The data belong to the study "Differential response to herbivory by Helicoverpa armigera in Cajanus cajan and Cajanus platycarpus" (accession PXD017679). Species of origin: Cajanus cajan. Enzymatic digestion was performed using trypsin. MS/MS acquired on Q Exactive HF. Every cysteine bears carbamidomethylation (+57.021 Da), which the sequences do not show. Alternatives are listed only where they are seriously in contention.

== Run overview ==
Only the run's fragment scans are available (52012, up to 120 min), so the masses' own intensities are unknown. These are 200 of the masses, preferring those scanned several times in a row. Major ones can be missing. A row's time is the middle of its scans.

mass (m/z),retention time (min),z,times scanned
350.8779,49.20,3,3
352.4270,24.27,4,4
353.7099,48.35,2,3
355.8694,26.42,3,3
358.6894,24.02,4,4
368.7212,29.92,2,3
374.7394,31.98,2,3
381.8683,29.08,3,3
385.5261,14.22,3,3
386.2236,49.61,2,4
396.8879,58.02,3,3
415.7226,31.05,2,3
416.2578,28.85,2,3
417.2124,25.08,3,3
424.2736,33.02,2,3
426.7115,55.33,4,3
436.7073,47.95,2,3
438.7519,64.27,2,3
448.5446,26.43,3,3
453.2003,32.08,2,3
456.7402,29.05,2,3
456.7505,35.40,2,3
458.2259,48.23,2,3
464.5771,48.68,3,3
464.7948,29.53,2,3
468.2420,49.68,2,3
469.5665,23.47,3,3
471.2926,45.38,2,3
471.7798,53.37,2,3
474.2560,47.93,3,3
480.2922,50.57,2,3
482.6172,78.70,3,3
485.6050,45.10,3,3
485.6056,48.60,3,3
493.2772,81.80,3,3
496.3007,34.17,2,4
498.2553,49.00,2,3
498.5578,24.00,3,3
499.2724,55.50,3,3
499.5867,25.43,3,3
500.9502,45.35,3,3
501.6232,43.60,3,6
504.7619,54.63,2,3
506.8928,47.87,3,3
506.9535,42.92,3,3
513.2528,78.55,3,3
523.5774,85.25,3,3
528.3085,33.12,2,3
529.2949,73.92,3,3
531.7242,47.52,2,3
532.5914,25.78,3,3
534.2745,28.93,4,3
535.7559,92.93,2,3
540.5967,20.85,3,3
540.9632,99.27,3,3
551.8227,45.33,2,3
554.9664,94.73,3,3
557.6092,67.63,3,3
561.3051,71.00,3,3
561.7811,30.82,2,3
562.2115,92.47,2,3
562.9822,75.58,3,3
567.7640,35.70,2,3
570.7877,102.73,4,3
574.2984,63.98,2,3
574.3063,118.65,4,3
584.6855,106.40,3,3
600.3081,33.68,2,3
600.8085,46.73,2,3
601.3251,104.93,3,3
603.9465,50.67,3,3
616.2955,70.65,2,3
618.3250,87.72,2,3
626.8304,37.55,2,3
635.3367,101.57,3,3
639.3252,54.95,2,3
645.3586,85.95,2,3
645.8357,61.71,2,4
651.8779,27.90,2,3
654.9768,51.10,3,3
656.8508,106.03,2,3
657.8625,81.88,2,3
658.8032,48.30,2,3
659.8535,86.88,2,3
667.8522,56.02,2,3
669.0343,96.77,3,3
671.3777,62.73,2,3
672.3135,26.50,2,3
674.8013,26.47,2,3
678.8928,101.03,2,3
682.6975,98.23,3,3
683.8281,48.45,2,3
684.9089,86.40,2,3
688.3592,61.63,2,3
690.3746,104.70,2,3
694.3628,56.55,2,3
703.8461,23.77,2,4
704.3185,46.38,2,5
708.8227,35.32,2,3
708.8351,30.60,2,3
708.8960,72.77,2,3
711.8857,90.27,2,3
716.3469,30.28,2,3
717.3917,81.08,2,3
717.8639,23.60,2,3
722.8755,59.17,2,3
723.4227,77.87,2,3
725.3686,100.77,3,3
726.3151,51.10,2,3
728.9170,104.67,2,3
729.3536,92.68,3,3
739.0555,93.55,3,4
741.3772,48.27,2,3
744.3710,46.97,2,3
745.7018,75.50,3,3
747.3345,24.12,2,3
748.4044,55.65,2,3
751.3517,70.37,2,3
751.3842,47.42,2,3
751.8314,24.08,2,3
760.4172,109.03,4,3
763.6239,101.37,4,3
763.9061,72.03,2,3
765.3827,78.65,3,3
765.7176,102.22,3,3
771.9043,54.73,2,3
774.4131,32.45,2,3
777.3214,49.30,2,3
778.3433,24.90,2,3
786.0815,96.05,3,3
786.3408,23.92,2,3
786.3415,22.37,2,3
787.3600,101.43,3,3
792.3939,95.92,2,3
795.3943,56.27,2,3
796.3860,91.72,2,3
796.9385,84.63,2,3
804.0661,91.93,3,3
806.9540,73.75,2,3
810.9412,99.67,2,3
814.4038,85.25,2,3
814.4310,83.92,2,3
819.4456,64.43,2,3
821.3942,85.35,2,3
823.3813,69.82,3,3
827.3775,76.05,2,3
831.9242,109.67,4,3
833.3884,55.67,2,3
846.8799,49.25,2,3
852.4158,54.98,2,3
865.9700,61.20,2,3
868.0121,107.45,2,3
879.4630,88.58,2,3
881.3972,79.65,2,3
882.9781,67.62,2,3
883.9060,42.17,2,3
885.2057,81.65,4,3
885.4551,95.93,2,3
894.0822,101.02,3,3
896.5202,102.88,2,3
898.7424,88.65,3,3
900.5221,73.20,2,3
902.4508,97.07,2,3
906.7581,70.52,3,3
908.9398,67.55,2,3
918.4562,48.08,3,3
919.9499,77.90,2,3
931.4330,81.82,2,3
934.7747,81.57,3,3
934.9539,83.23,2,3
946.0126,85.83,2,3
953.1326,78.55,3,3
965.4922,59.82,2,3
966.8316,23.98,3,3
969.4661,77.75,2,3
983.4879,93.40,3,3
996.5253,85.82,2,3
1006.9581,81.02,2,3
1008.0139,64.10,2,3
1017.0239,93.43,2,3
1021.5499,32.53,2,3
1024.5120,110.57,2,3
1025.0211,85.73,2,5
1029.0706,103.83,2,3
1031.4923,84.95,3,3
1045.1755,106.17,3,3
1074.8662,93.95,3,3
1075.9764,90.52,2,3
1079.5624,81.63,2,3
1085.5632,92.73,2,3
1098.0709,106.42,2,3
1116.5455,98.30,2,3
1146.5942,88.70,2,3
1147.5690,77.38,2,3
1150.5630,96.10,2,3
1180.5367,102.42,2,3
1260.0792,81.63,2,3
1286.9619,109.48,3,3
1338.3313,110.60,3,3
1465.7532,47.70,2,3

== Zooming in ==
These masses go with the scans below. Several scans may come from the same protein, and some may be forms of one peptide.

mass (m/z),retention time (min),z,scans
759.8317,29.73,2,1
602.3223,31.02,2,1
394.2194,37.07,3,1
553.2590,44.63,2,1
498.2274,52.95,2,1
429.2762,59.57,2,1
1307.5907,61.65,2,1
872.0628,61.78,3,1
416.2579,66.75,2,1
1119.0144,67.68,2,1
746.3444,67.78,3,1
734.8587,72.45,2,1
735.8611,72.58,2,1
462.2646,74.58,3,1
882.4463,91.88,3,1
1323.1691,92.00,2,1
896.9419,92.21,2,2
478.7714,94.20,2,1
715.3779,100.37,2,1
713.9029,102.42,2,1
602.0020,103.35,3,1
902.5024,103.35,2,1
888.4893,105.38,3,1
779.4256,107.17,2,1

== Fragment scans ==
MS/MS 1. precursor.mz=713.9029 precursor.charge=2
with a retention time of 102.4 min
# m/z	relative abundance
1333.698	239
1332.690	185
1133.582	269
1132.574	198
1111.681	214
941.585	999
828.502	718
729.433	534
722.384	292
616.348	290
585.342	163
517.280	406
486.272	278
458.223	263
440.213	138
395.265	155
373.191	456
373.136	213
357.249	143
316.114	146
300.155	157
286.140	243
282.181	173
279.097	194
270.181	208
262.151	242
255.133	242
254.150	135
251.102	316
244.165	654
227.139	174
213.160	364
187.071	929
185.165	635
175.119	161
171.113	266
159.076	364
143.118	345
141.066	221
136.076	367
What it could be:
* GEEGILVLVCLPK, probability 99%
Protein: Taxadien-5-alpha-ol O-acetyltransferase (KK1_007108, A0A151U534)
Peaks accounted for: 143.118 (internal-GI-CO) | 159.076 (a2+) | 171.113 (internal-GI) | 187.071 (b2+) | 227.139 (y2-NH3+) | 244.165 (y2+) | 300.155 (internal-EGI) | 316.114 (b3+) | 357.249 (y3+) | 373.136 (b4+) | 373.191 (internal-LVC) | 486.272 (internal-LVCL) | 517.280 (y4+) | 616.348 (y5+) | 729.433 (y6+) | 828.502 (y7+) | 941.585 (y8+) | 1111.681 (y10+)
Probable co-eluting peptide: LVGIDYLSVAAYDHSISSHVAFLESR/4 at m/z 713.12, with 175.119 (y1+) | 213.160 (b2+) | 262.151 (y2+) | 270.181 (b3+) | 722.384 (y6+) | 1132.574 (y10+) | 1332.690 (y12+)

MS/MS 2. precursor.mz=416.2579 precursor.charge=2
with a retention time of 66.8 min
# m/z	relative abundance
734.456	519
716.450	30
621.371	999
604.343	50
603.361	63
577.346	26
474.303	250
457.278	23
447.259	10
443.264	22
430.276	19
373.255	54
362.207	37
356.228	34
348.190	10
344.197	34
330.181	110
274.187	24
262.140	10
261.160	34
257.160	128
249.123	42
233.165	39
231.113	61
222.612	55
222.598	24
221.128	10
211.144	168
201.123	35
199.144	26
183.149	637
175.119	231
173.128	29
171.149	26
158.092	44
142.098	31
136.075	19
What it could be:
* PLFTVVR, probability 99%
Protein: Taxadien-5-alpha-ol O-acetyltransferase (KK1_007108, A0A151U534)
Peaks accounted for: 158.092 (y1-NH3+) | 171.149 (internal-VV-CO) | 173.128 (internal-TV-CO) | 175.119 (y1+) | 183.149 (a2+) | 199.144 (internal-VV) | 201.123 (internal-TV) | 211.144 (b2+) | 221.128 (internal-FT-CO) | 231.113 (internal-FT-H2O) | 233.165 (internal-LF-CO) | 249.123 (internal-FT) | 257.160 (y2-NH3+) | 261.160 (internal-LF) | 274.187 (y2+) | 330.181 (internal-FTV-H2O) | 344.197 (internal-LFT-H2O) | 348.190 (internal-FTV) | 356.228 (y3-NH3+) | 362.207 (internal-LFT) | 373.255 (y3+) | 447.259 (internal-FTVV) | 457.278 (y4-NH3+) | 474.303 (y4+) | 603.361 (y5-H2O+) | 604.343 (y5-NH3+) | 621.371 (y5+) | 716.450 (y6-H2O+) | 734.456 (y6+)

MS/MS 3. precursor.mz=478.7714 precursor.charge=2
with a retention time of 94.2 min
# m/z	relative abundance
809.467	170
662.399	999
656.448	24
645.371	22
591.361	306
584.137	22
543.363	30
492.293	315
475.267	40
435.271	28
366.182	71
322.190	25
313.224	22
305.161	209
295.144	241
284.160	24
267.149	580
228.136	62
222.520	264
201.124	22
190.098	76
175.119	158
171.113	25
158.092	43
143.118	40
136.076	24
What it could be:
* FFAVGLFR, probability 99%
Protein: Protein THYLAKOID FORMATION1, chloroplastic (KK1_035103, A0A151RLL4)
Peaks accounted for: 143.118 (internal-AV-CO) | 158.092 (y1-NH3+) | 171.113 (internal-AV) | 175.119 (y1+) | 228.136 (internal-AVG) | 267.149 (a2+) | 295.144 (b2+) | 305.161 (y2-NH3+) | 322.190 (y2+) | 366.182 (b3+) | 435.271 (y3+) | 475.267 (y4-NH3+) | 492.293 (y4+) | 591.361 (y5+) | 645.371 (y6-NH3+) | 662.399 (y6+) | 809.467 (y7+)

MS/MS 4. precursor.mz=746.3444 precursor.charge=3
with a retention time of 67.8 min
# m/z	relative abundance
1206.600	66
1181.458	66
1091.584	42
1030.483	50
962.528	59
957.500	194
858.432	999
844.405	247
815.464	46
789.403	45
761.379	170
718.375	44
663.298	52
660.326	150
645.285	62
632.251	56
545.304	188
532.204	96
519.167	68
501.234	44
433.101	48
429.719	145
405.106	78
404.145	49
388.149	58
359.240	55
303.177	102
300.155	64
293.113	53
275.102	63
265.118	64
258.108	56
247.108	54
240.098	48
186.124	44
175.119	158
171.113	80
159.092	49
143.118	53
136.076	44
What it could be:
* EYEQLSDSNDVVPTDLEQR, probability 99%
Protein: Taxadien-5-alpha-ol O-acetyltransferase (KK1_007108, A0A151U534)
Peaks accounted for: 136.076 (immonium Y) | 175.119 (y1+) | 240.098 (internal-EQ-H2O) | 258.108 (internal-EQ) | 265.118 (a2+) | 275.102 (b2-H2O+) | 293.113 (b2+) | 303.177 (y2+) | 404.145 (b3-H2O+) | 429.719 (y7++) | 532.204 (b4-H2O+) | 545.304 (y4+) | 645.285 (b5-H2O+) | 660.326 (y5+) | 663.298 (b5+) | 761.379 (y6+) | 844.405 (y15++) | 858.432 (y7+) | 957.500 (y8+) | 1181.458 (b10+)

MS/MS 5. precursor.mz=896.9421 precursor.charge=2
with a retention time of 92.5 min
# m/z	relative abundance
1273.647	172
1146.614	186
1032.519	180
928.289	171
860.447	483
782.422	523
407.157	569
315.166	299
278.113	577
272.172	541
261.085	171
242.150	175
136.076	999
What it could be:
* YNEIENGILWEVEGK, probability 90%
Protein: a variant or close relative of Translationally-controlled tumor protein homolog (KK1_004395, A0A151STD7)
Peaks accounted for: 136.076 (immonium Y) | 261.085 (b2-NH3+) | 278.113 (b2+) | 315.166 (y3-H2O+) | 407.157 (b3+) | 860.447 (y7+) | 1273.647 (y11+)

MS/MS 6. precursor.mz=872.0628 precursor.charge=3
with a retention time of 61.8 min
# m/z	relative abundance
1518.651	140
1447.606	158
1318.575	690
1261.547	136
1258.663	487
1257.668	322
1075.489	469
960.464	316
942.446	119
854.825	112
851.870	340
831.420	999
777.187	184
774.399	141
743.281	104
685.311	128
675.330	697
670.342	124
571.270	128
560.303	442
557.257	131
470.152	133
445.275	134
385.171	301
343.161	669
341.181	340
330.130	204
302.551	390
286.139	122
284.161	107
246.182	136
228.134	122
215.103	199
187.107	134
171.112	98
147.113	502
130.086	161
What it could be:
* GAVDVDIGANPSAEGGEDEGVDDQAVK, probability 99%
Protein: Translationally-controlled tumor protein homolog (KK1_004395, A0A151STD7)
Peaks accounted for: 130.086 (y1-NH3+) | 147.113 (y1+) | 171.112 (internal-AV) | 187.107 (internal-VD-CO) | 215.103 (internal-VD) | 228.134 (b3+) | 246.182 (y2+) | 286.139 (internal-AVD) | 330.130 (internal-DVD) | 343.161 (b4+) | 385.171 (internal-PSAE) | 445.275 (y4+) | 557.257 (b6+) | 560.303 (y5+) | 670.342 (b7+) | 675.330 (y6+) | 774.399 (y7+) | 831.420 (y8+) | 851.870 (y17++) | 942.446 (y9-H2O+) | 960.464 (y9+) | 1075.489 (y10+) | 1261.547 (y12+) | 1318.575 (y13+) | 1447.606 (y14+) | 1518.651 (y15+)

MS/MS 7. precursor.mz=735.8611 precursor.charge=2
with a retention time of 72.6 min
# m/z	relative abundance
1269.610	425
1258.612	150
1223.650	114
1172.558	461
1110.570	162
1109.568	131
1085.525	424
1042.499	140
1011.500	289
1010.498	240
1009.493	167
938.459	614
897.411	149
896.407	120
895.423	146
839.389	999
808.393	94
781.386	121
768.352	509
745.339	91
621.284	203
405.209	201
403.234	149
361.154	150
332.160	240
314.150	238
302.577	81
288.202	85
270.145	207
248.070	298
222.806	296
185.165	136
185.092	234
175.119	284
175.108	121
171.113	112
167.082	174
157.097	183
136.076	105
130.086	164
What it could be:
* SCLVLDTTEAGFR as its M+2 isotope, probability 90%
Protein: Taxadien-5-alpha-ol O-acetyltransferase (KK1_007108, A0A151U534)
Peaks accounted for: 175.119 (y1+) | 248.070 (b2+) | 332.160 (y6-NH3++) | 361.154 (b3+) | 781.386 (y7+) | 896.407 (y8+) | 897.411 (y8+ M+1) | 1009.493 (y9+) | 1010.498 (y9+ M+1) | 1011.500 (y9+ M+2)

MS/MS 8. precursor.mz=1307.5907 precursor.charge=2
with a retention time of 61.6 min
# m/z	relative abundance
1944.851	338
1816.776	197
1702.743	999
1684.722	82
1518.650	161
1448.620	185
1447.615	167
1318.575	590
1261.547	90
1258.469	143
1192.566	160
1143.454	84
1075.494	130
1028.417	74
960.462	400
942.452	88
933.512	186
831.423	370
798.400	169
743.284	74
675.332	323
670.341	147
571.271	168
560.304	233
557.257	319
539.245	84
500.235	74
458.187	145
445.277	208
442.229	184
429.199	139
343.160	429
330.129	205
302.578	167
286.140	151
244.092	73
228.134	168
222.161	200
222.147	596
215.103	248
The same neutral mass as scan 6, in a different charge state and at about the same time. Shared peaks include that scan's y6+, y8+, y9+, y10+, y12+, y13+, y14+ and y15+.
What it could be:
* GAVDVDIGANPSAEGGEDEGVDDQAVK, probability 99%
Protein: Translationally-controlled tumor protein homolog (KK1_004395, A0A151STD7)
Peaks accounted for: 215.103 (internal-VD) | 228.134 (b3+) | 244.092 (internal-DQ) | 286.140 (internal-AVD) | 330.129 (internal-DVD) | 343.160 (b4+) | 429.199 (internal-VDVD) | 442.229 (b5+) | 445.277 (y4+) | 458.187 (internal-VDDQ) | 539.245 (b6-H2O+) | 557.257 (b6+) | 560.304 (y5+) | 670.341 (b7+) | 675.332 (y6+) | 798.400 (b9+) | 831.423 (y8+) | 942.452 (y9-H2O+) | 960.462 (y9+) | 1075.494 (y10+) | 1261.547 (y12+) | 1318.575 (y13+) | 1447.615 (y14+) | 1448.620 (y14+ M+1) | 1518.650 (y15+) | 1684.722 (y17-H2O+) | 1702.743 (y17+) | 1816.776 (y18+) | 1944.851 (y20+)

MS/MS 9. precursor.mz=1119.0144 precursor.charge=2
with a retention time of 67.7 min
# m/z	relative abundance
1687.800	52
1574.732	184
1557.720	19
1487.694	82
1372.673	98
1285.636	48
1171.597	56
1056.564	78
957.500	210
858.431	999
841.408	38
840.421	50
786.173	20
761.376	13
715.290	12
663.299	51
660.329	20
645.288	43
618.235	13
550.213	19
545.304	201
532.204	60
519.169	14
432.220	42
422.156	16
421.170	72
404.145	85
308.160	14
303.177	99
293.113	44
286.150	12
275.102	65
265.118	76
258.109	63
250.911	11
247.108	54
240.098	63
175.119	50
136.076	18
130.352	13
The same neutral mass as scan 4, at another charge and at about the same time. Recurring here: scan 4's b5+, y1+, y2+, y4+, y5+, y6+, y7+ and y8+.
What it could be:
* EYEQLSDSNDVVPTDLEQR, probability 99%
Protein: Taxadien-5-alpha-ol O-acetyltransferase (KK1_007108, A0A151U534)
Peaks accounted for: 136.076 (immonium Y) | 175.119 (y1+) | 240.098 (internal-EQ-H2O) | 258.109 (internal-EQ) | 265.118 (a2+) | 275.102 (b2-H2O+) | 286.150 (y2-NH3+) | 293.113 (b2+) | 303.177 (y2+) | 404.145 (b3-H2O+) | 421.170 (internal-YEQ) | 422.156 (b3+) | 432.220 (y3+) | 532.204 (b4-H2O+) | 545.304 (y4+) | 550.213 (b4+) | 645.288 (b5-H2O+) | 660.329 (y5+) | 663.299 (b5+) | 761.376 (y6+) | 840.421 (y7-H2O+) | 841.408 (y7-NH3+) | 858.431 (y7+) | 957.500 (y8+) | 1056.564 (y9+) | 1171.597 (y10+) | 1285.636 (y11+) | 1372.673 (y12+) | 1487.694 (y13+) | 1574.732 (y14+) | 1687.800 (y15+)

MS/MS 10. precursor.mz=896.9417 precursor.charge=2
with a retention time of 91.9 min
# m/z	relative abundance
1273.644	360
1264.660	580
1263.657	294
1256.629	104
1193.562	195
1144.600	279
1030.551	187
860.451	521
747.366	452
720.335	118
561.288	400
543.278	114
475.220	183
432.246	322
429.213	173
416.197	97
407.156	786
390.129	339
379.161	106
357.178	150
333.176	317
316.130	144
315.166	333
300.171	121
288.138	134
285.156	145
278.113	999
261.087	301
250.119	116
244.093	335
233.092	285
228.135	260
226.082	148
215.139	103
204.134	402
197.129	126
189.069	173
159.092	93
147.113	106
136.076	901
Same precursor as scan 5. The peaks in common include scan 5's b2+, b3+, y7+ and y11+.
What it could be:
* YNEIENGILWEVEGK, probability 99%
Protein: a variant or close relative of Translationally-controlled tumor protein homolog (KK1_004395, A0A151STD7)
Peaks accounted for: 136.076 (immonium Y) | 147.113 (y1+) | 159.092 (immonium W) | 204.134 (y2+) | 226.082 (internal-NE-H2O) | 244.093 (internal-NE) | 250.119 (a2+) | 261.087 (b2-NH3+) | 278.113 (b2+) | 285.156 (internal-NGI) | 300.171 (internal-LW) | 315.166 (y3-H2O+) | 316.130 (internal-WE) | 333.176 (y3+) | 357.178 (internal-NEI) | 379.161 (a3+) | 390.129 (b3-NH3+) | 407.156 (b3+) | 429.213 (internal-LWE) | 432.246 (y4+) | 543.278 (y5-H2O+) | 561.288 (y5+) | 747.366 (y6+) | 860.451 (y7+) | 1030.551 (y9+) | 1144.600 (y10+) | 1273.644 (y11+)

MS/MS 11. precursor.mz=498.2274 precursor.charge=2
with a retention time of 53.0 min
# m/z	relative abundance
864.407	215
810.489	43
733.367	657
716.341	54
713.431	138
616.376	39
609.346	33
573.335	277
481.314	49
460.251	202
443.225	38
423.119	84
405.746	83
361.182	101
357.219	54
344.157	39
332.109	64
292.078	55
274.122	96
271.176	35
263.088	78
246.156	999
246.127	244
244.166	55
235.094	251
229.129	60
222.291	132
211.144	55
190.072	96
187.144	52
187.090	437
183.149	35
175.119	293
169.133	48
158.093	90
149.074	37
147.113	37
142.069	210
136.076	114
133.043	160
What it could be:
* MMCIVDAR, probability 99%
Protein: Taxadien-5-alpha-ol O-acetyltransferase (KK1_007108, A0A151U534)
Peaks accounted for: 133.043 (immonium C(cam)) | 158.093 (y1-NH3+) | 175.119 (y1+) | 229.129 (y2-NH3+) | 235.094 (a2+) | 246.127 (internal-CI-CO) | 246.156 (y2+) | 263.088 (b2+) | 274.122 (internal-CI) | 292.078 (internal-MC) | 344.157 (y3-NH3+) | 361.182 (y3+) | 423.119 (b3+) | 443.225 (y4-NH3+) | 460.251 (y4+) | 573.335 (y5+) | 716.341 (y6-NH3+) | 733.367 (y6+) | 864.407 (y7+)

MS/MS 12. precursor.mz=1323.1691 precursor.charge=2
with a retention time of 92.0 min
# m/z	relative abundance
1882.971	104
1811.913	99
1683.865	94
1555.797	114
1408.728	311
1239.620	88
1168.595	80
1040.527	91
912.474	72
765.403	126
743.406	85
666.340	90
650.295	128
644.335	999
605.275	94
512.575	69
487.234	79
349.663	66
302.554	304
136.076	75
What it could be:
* AVYGGMAIAGAGAFPAVNFHVPSQNAK, probability 90%
Protein: Taxadien-5-alpha-ol O-acetyltransferase (KK1_007108, A0A151U534)
Peaks accounted for: 136.076 (immonium Y) | 644.335 (y6+) | 650.295 (b7+) | 666.340 (internal-PAVNFH) | 743.406 (y7+) | 1408.728 (y13+) | 1555.797 (y14+) | 1683.865 (y16+) | 1811.913 (y18+) | 1882.971 (y19+)

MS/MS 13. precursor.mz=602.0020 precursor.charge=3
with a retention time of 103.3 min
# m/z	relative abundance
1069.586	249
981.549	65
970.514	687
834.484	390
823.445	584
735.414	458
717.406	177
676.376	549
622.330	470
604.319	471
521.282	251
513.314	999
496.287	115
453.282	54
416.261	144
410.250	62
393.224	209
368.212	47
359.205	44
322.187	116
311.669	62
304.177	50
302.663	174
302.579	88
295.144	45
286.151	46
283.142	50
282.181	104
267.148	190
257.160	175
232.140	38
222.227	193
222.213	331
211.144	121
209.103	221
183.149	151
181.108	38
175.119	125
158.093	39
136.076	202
What it could be:
* HALAQTLVFFYPLAGR, probability 99%
Protein: Taxadien-5-alpha-ol O-acetyltransferase (KK1_007108, A0A151U534)
Peaks accounted for: 136.076 (immonium Y) | 158.093 (y1-NH3+) | 175.119 (y1+) | 181.108 (a2+) | 183.149 (internal-PL-CO) | 209.103 (b2+) | 211.144 (internal-PL) | 232.140 (y2+) | 257.160 (y5++) | 267.148 (internal-FF-CO) | 282.181 (internal-PLA) | 286.151 (y3-NH3+) | 295.144 (internal-FF) | 302.663 (b6-H2O++) | 304.177 (b3-H2O+) | 311.669 (b6++) | 322.187 (b3+) | 359.205 (b7-H2O++) | 368.212 (b7++) | 393.224 (b4+) | 416.261 (y4+) | 496.287 (y5-NH3+) | 513.314 (y5+) | 521.282 (b5+) | 604.319 (b6-H2O+) | 622.330 (b6+) | 676.376 (y6+) | 717.406 (b7-H2O+) | 735.414 (b7+) | 823.445 (y7+) | 834.484 (b8+) | 970.514 (y8+) | 981.549 (b9+) | 1069.586 (y9+)

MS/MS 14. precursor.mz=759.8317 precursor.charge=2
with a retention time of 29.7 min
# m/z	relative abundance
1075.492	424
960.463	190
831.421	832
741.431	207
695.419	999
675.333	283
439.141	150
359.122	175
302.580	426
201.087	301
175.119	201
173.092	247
Relative to scan 6, this peptide measures about 1095.52 Da lighter. Recurring here: scan 6's y6+, y8+, y9+ and y10+.
What it could be:
* AEGGEDEGVDDQAVK, probability 90%
Protein: Translationally-controlled tumor protein homolog (KK1_004395, A0A151STD7)
Peaks accounted for: 173.092 (a2+) | 201.087 (b2+) | 359.122 (internal-DDQ) | 675.333 (y6+) | 831.421 (y8+) | 960.463 (y9+) | 1075.492 (y10+)

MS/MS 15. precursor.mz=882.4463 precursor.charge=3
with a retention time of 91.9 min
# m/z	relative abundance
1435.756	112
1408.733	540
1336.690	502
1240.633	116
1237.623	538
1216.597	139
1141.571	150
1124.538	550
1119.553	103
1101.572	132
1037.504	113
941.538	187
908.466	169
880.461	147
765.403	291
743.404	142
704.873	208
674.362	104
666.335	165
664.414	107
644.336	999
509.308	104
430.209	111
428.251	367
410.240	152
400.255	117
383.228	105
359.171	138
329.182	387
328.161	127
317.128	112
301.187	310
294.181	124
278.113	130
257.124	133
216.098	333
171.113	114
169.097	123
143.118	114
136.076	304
Same neutral mass as scan 12, in a different charge state and at about the same time. Recurring here: that scan's y6+, y7+ and y13+.
What it could be:
* AVYGGMAIAGAGAFPAVNFHVPSQNAK, probability 90%
Protein: Taxadien-5-alpha-ol O-acetyltransferase (KK1_007108, A0A151U534)
Peaks accounted for: 136.076 (immonium Y) | 143.118 (a2+) | 169.097 (internal-PA) | 171.113 (b2+) | 257.124 (internal-AGAG) | 278.113 (internal-YGG) | 317.128 (internal-GGMA) | 430.209 (b5-H2O+) | 644.336 (y6+) | 666.335 (internal-PAVNFH) | 704.873 (y13++) | 743.404 (y7+) | 880.461 (y8+) | 1119.553 (y23-NH3++) | 1124.538 (y10-NH3+) | 1141.571 (y10+) | 1240.633 (y11+) | 1408.733 (y13+)
Probable co-eluting peptide: TGGLVVLSESFGHSVFK/2 at m/z 882.47, with 216.098 (b3+) | 294.181 (y2+) | 329.182 (b4+) | 428.251 (b5+) | 674.362 (y6+) | 908.466 (y8+) | 1037.504 (y9+) | 1237.623 (y11+) | 1336.690 (y12+) | 1435.756 (y13+)

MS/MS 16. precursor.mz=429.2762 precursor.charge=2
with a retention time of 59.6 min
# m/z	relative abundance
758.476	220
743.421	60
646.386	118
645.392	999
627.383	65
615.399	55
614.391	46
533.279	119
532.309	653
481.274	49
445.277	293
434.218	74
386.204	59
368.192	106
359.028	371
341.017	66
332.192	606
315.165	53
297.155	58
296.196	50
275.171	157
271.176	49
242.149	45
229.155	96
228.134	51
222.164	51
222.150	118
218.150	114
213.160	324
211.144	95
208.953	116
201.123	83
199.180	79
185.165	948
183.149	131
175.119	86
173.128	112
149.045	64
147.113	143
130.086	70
What it could be:
* VLLSIGGAK, probability 99%
Protein: chitinase (KK1_047031, A0A151QPT9)
Peaks accounted for: 130.086 (y1-NH3+) | 147.113 (y1+) | 185.165 (a2+) | 201.123 (y2-NH3+) | 213.160 (b2+) | 218.150 (y2+) | 228.134 (internal-IGG) | 275.171 (y3+) | 315.165 (y4-NH3+) | 332.192 (y4+) | 445.277 (y5+) | 532.309 (y6+) | 627.383 (y7-H2O+) | 645.392 (y7+) | 758.476 (y8+)

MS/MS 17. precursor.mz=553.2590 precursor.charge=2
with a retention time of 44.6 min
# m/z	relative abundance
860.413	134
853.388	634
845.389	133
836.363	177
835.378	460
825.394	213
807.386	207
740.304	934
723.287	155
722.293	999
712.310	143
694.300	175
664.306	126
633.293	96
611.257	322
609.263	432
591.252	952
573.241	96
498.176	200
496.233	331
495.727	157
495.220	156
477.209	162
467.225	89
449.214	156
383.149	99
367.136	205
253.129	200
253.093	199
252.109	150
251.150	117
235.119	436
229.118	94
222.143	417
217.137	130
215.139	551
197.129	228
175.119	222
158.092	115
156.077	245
What it could be:
* ELDHNMLHP, probability 85%
* anything else, probability 15%
Protein: Taxadien-5-alpha-ol O-acetyltransferase (KK1_007108, A0A151U534)
Peaks accounted for: 215.139 (a2+) | 229.118 (internal-LD) | 235.119 (y2-H2O+) | 251.150 (internal-LH) | 252.109 (internal-HN) | 253.093 (internal-DH) | 253.129 (y2+) | 367.136 (internal-DHN) | 383.149 (internal-HNM) | 467.225 (a4+) | 477.209 (b4-H2O+) | 495.220 (b4+) | 495.727 (b8++) | 496.233 (internal-HNML) | 498.176 (internal-DHNM) | 591.252 (b5-H2O+) | 609.263 (b5+) | 712.310 (a6+) | 722.293 (b6-H2O+) | 740.304 (b6+) | 825.394 (a7+) | 835.378 (b7-H2O+) | 836.363 (b7-NH3+) | 853.388 (b7+)

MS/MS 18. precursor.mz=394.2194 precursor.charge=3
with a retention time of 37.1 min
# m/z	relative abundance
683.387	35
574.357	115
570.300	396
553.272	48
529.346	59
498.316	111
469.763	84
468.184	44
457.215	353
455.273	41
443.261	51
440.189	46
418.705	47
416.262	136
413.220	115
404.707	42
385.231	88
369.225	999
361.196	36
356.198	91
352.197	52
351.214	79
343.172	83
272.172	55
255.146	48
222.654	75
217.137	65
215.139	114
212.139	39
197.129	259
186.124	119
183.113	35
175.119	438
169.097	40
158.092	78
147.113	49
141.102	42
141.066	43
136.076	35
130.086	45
What it could be:
* ELLNARDPPR, probability 99%
Protein: Taxadien-5-alpha-ol O-acetyltransferase (KK1_007108, A0A151U534)
Peaks accounted for: 158.092 (y1-NH3+) | 175.119 (y1+) | 215.139 (a2+) | 255.146 (y2-NH3+) | 272.172 (y2+) | 343.172 (internal-ARD) | 351.214 (y3-H2O+) | 352.197 (y3-NH3+) | 356.198 (y6++) | 369.225 (y3+) | 404.707 (y7-NH3++) | 413.220 (y7++) | 455.273 (internal-LNAR) | 457.215 (internal-NARD) | 469.763 (y8++)

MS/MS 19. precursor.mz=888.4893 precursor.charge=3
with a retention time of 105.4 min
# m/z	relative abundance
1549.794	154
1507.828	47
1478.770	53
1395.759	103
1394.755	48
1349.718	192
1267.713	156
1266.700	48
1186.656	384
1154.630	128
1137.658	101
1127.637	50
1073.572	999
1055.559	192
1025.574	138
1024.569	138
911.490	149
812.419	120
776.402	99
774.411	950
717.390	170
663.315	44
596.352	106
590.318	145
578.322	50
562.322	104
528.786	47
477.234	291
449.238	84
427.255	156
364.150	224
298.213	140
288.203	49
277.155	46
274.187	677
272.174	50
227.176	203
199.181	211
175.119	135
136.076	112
What it could be:
* RPIPSIYNNVLQELIVQQHLMR as its M+2 isotope, probability 65%
* RPIPSIYNNVLQ(deam)ELIVQQHLMR as its M+1 isotope, probability 25%
Protein: Protein THYLAKOID FORMATION1, chloroplastic (KK1_035103, A0A151RLL4)
Fragments explained for the first candidate: 136.076 (immonium Y) | 175.119 (y1+) | 812.419 (y6+) | 911.490 (y7+) | 1024.569 (y8+) | 1025.574 (y8+ M+1) | 1055.559 (b9+) | 1137.658 (y9+) | 1154.630 (b10+) | 1266.700 (y10+) | 1267.713 (b11+) | 1394.755 (y11+) | 1395.759 (b12+) | 1507.828 (y12+)

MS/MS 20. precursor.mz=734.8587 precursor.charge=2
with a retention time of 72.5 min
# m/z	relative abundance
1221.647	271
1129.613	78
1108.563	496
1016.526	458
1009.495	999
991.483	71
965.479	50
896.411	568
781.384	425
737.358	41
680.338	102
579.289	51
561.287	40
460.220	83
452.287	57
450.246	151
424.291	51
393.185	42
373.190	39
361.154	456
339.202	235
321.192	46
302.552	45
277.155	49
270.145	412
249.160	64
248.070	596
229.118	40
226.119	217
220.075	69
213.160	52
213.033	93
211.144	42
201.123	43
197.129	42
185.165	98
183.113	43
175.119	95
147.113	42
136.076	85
What it could be:
* SCLVLDTTEAGFR, probability 99%
Protein: Taxadien-5-alpha-ol O-acetyltransferase (KK1_007108, A0A151U534)
Peaks accounted for: 175.119 (y1+) | 185.165 (internal-LV-CO) | 201.123 (internal-LD-CO) | 213.160 (internal-LV) | 220.075 (a2+) | 229.118 (internal-LD) | 248.070 (b2+) | 361.154 (b3+) | 373.190 (internal-CLV) | 450.246 (y4+) | 460.220 (b4+) | 579.289 (y5+) | 680.338 (y6+) | 781.384 (y7+) | 896.411 (y8+) | 991.483 (y9-H2O+) | 1009.495 (y9+) | 1108.563 (y10+) | 1221.647 (y11+)
Probable co-eluting peptide: LPQLPGTSIEGVEK/2 at m/z 734.41, with 147.113 (y1+) | 211.144 (b2+) | 339.202 (b3+) | 452.287 (b4+) | 561.287 (y5+) | 1016.526 (y10+) | 1129.613 (y11+)

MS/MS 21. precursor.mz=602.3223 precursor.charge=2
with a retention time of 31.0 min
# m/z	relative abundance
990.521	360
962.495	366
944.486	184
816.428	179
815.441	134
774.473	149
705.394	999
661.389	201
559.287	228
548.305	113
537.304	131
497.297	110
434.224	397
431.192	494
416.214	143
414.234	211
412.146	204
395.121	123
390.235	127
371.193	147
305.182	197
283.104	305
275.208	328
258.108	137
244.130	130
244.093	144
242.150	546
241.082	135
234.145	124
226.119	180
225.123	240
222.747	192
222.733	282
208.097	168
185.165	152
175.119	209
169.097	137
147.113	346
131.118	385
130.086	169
What it could be:
* LQEQPAFDKK, probability 99%
Protein: Translationally-controlled tumor protein homolog (KK1_004395, A0A151STD7)
Peaks accounted for: 130.086 (y1-NH3+) | 147.113 (y1+) | 169.097 (internal-PA) | 225.123 (b2-NH3+) | 226.119 (internal-QP) | 242.150 (b2+) | 244.130 (internal-DK) | 258.108 (internal-QE) | 275.208 (y2+) | 371.193 (b3+) | 390.235 (y3+) | 431.192 (internal-PAFD) | 537.304 (y4+) | 559.287 (internal-PAFDK) | 705.394 (y6+) | 815.441 (y7-H2O+) | 816.428 (y7-NH3+) | 944.486 (y8-H2O+) | 962.495 (y8+)

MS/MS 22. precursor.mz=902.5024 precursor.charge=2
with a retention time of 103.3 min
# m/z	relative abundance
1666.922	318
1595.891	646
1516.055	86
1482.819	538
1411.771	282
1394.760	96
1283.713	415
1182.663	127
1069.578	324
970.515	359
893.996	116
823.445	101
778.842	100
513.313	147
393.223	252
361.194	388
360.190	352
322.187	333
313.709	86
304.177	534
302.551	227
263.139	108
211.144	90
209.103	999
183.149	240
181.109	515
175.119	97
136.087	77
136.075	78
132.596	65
The same neutral mass as scan 13, at another charge and at about the same time. Shared peaks include scan 13's b2+, b3+, b4+, y1+, y5+, y7+, y8+ and y9+.
What it could be:
* HALAQTLVFFYPLAGR, probability 99%
Protein: Taxadien-5-alpha-ol O-acetyltransferase (KK1_007108, A0A151U534)
Peaks accounted for: 136.075 (immonium Y) | 175.119 (y1+) | 181.109 (a2+) | 183.149 (internal-PL-CO) | 209.103 (b2+) | 211.144 (internal-PL) | 304.177 (b3-H2O+) | 322.187 (b3+) | 393.223 (b4+) | 513.313 (y5+) | 823.445 (y7+) | 970.515 (y8+) | 1069.578 (y9+) | 1182.663 (y10+) | 1283.713 (y11+) | 1411.771 (y12+) | 1482.819 (y13+) | 1595.891 (y14+) | 1666.922 (y15+)

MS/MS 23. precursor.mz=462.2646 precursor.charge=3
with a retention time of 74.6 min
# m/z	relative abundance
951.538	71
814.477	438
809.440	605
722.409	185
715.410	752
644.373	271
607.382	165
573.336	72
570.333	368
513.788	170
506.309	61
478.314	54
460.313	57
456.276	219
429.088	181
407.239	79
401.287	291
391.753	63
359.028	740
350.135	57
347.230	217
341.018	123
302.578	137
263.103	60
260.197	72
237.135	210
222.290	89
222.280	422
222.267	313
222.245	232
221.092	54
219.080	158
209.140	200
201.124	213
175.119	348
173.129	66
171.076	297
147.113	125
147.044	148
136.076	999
What it could be:
* YGLVHVAAGDLLR as its M+1 isotope, probability 99%
Protein: adenylate kinase (KK1_022428, A0A151TP38)
Peaks accounted for: 136.076 (immonium Y) | 175.119 (y1+) | 221.092 (b2+) | 401.287 (y3+) | 407.239 (internal-GLVH) | 573.336 (y5+) | 644.373 (y6+) | 715.410 (y7+) | 814.477 (y8+) | 951.538 (y9+)

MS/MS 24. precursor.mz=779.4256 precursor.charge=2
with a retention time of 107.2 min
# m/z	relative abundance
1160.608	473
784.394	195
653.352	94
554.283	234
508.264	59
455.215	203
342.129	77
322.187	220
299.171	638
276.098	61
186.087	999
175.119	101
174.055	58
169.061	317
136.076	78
What it could be:
* GQLVPDEIVVMMVK, probability 85%
* anything else, probability 15%
Protein: adenylate kinase (KK1_022428, A0A151TP38)
Peaks accounted for: 169.061 (b2-NH3+) | 186.087 (b2+) | 299.171 (b3+) | 342.129 (internal-PDE) | 455.215 (internal-PDEI) | 508.264 (y4+) | 554.283 (internal-PDEIV) | 653.352 (internal-PDEIVV) | 1160.608 (y10+)

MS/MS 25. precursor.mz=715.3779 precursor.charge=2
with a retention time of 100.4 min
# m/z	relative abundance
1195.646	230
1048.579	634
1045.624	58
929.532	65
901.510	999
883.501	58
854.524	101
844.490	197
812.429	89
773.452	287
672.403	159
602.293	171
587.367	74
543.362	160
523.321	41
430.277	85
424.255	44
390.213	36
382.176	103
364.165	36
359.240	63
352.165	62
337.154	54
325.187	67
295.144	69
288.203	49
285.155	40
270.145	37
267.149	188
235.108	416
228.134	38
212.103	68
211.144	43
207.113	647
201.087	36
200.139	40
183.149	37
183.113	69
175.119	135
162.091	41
What it could be:
* SFFFGATEIAAIR, probability 99%
Protein: Taxadien-5-alpha-ol O-acetyltransferase (KK1_007108, A0A151U534)
Peaks accounted for: 175.119 (y1+) | 207.113 (a2+) | 235.108 (b2+) | 267.149 (internal-FF-CO) | 288.203 (y2+) | 295.144 (internal-FF) | 352.165 (internal-FFG) | 359.240 (y3+) | 364.165 (b3-H2O+) | 382.176 (b3+) | 430.277 (y4+) | 543.362 (y5+) | 672.403 (y6+) | 773.452 (y7+) | 844.490 (y8+) | 883.501 (y9-H2O+) | 901.510 (y9+) | 1048.579 (y10+) | 1195.646 (y11+)

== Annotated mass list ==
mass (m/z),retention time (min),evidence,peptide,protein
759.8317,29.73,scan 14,AEGGEDEGVDDQAVK,Translationally-controlled tumor protein homolog (A0A151STD7)
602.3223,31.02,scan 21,LQEQPAFDKK,Translationally-controlled tumor protein homolog (A0A151STD7)
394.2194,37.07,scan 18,ELLNARDPPR,Taxadien-5-alpha-ol O-acetyltransferase (A0A151U534)
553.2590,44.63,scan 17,ELDHNMLHP,Taxadien-5-alpha-ol O-acetyltransferase (A0A151U534)
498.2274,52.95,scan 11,MMCIVDAR,Taxadien-5-alpha-ol O-acetyltransferase (A0A151U534)
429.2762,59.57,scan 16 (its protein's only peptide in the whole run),VLLSIGGAK,chitinase (A0A151QPT9) (rests on one peptide)
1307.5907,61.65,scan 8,GAVDVDIGANPSAEGGEDEGVDDQAVK,Translationally-controlled tumor protein homolog (A0A151STD7)
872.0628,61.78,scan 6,GAVDVDIGANPSAEGGEDEGVDDQAVK,Translationally-controlled tumor protein homolog (A0A151STD7)
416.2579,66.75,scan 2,PLFTVVR,Taxadien-5-alpha-ol O-acetyltransferase (A0A151U534)
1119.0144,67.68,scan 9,EYEQLSDSNDVVPTDLEQR,Taxadien-5-alpha-ol O-acetyltransferase (A0A151U534)
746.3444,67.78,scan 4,EYEQLSDSNDVVPTDLEQR,Taxadien-5-alpha-ol O-acetyltransferase (A0A151U534)
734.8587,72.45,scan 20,SCLVLDTTEAGFR,Taxadien-5-alpha-ol O-acetyltransferase (A0A151U534)
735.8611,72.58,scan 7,SCLVLDTTEAGFR as its M+2 isotope,Taxadien-5-alpha-ol O-acetyltransferase (A0A151U534)
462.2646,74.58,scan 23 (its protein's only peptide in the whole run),YGLVHVAAGDLLR as its M+1 isotope,adenylate kinase (A0A151TP38) (rests on one peptide)
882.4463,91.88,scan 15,AVYGGMAIAGAGAFPAVNFHVPSQNAK,Taxadien-5-alpha-ol O-acetyltransferase (A0A151U534)
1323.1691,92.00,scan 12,AVYGGMAIAGAGAFPAVNFHVPSQNAK,Taxadien-5-alpha-ol O-acetyltransferase (A0A151U534)
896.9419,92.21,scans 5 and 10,YNEIENGILWEVEGK,a variant or close relative of Translationally-controlled tumor protein homolog (A0A151STD7)
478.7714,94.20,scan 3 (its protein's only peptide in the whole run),FFAVGLFR,"Protein THYLAKOID FORMATION1, chloroplastic (A0A151RLL4) (rests on one peptide)"
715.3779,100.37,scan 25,SFFFGATEIAAIR,Taxadien-5-alpha-ol O-acetyltransferase (A0A151U534)
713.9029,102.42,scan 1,GEEGILVLVCLPK,Taxadien-5-alpha-ol O-acetyltransferase (A0A151U534)
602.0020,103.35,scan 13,HALAQTLVFFYPLAGR,Taxadien-5-alpha-ol O-acetyltransferase (A0A151U534)
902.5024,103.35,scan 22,HALAQTLVFFYPLAGR,Taxadien-5-alpha-ol O-acetyltransferase (A0A151U534)
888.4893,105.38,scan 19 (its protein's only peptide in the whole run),RPIPSIYNNVLQELIVQQHLMR as its M+2 isotope (uncertain),"Protein THYLAKOID FORMATION1, chloroplastic (A0A151RLL4) (rests on one peptide)"
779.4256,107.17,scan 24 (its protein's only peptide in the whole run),GQLVPDEIVVMMVK,adenylate kinase (A0A151TP38) (rests on one peptide)

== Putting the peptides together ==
- Scans 1, 2, 4, 7, 9, 11, 12, 13, 15, 17, 18, 20, 22 and 25: 10 peptides of Taxadien-5-alpha-ol O-acetyltransferase (KK1_007108, A0A151U534). These scans cover residues 12-27, 143-152, 159-190, 229-236, 301-320, 329-368 and 377-385 of its 385 residues.
- Scans 3 and 19: 2 peptides of Protein THYLAKOID FORMATION1, chloroplastic (KK1_035103, A0A151RLL4). These scans cover residues 81-102 and 203-210 of its 293 residues.
- Scans 5, 6, 8, 10, 14 and 21: 4 peptides of Translationally-controlled tumor protein homolog (KK1_004395, A0A151STD7) or of its close relatives.
- Scans 23 and 24: 2 peptides of adenylate kinase (KK1_022428, A0A151TP38). These scans cover residues 21-33 and 53-66 of its 158 residues.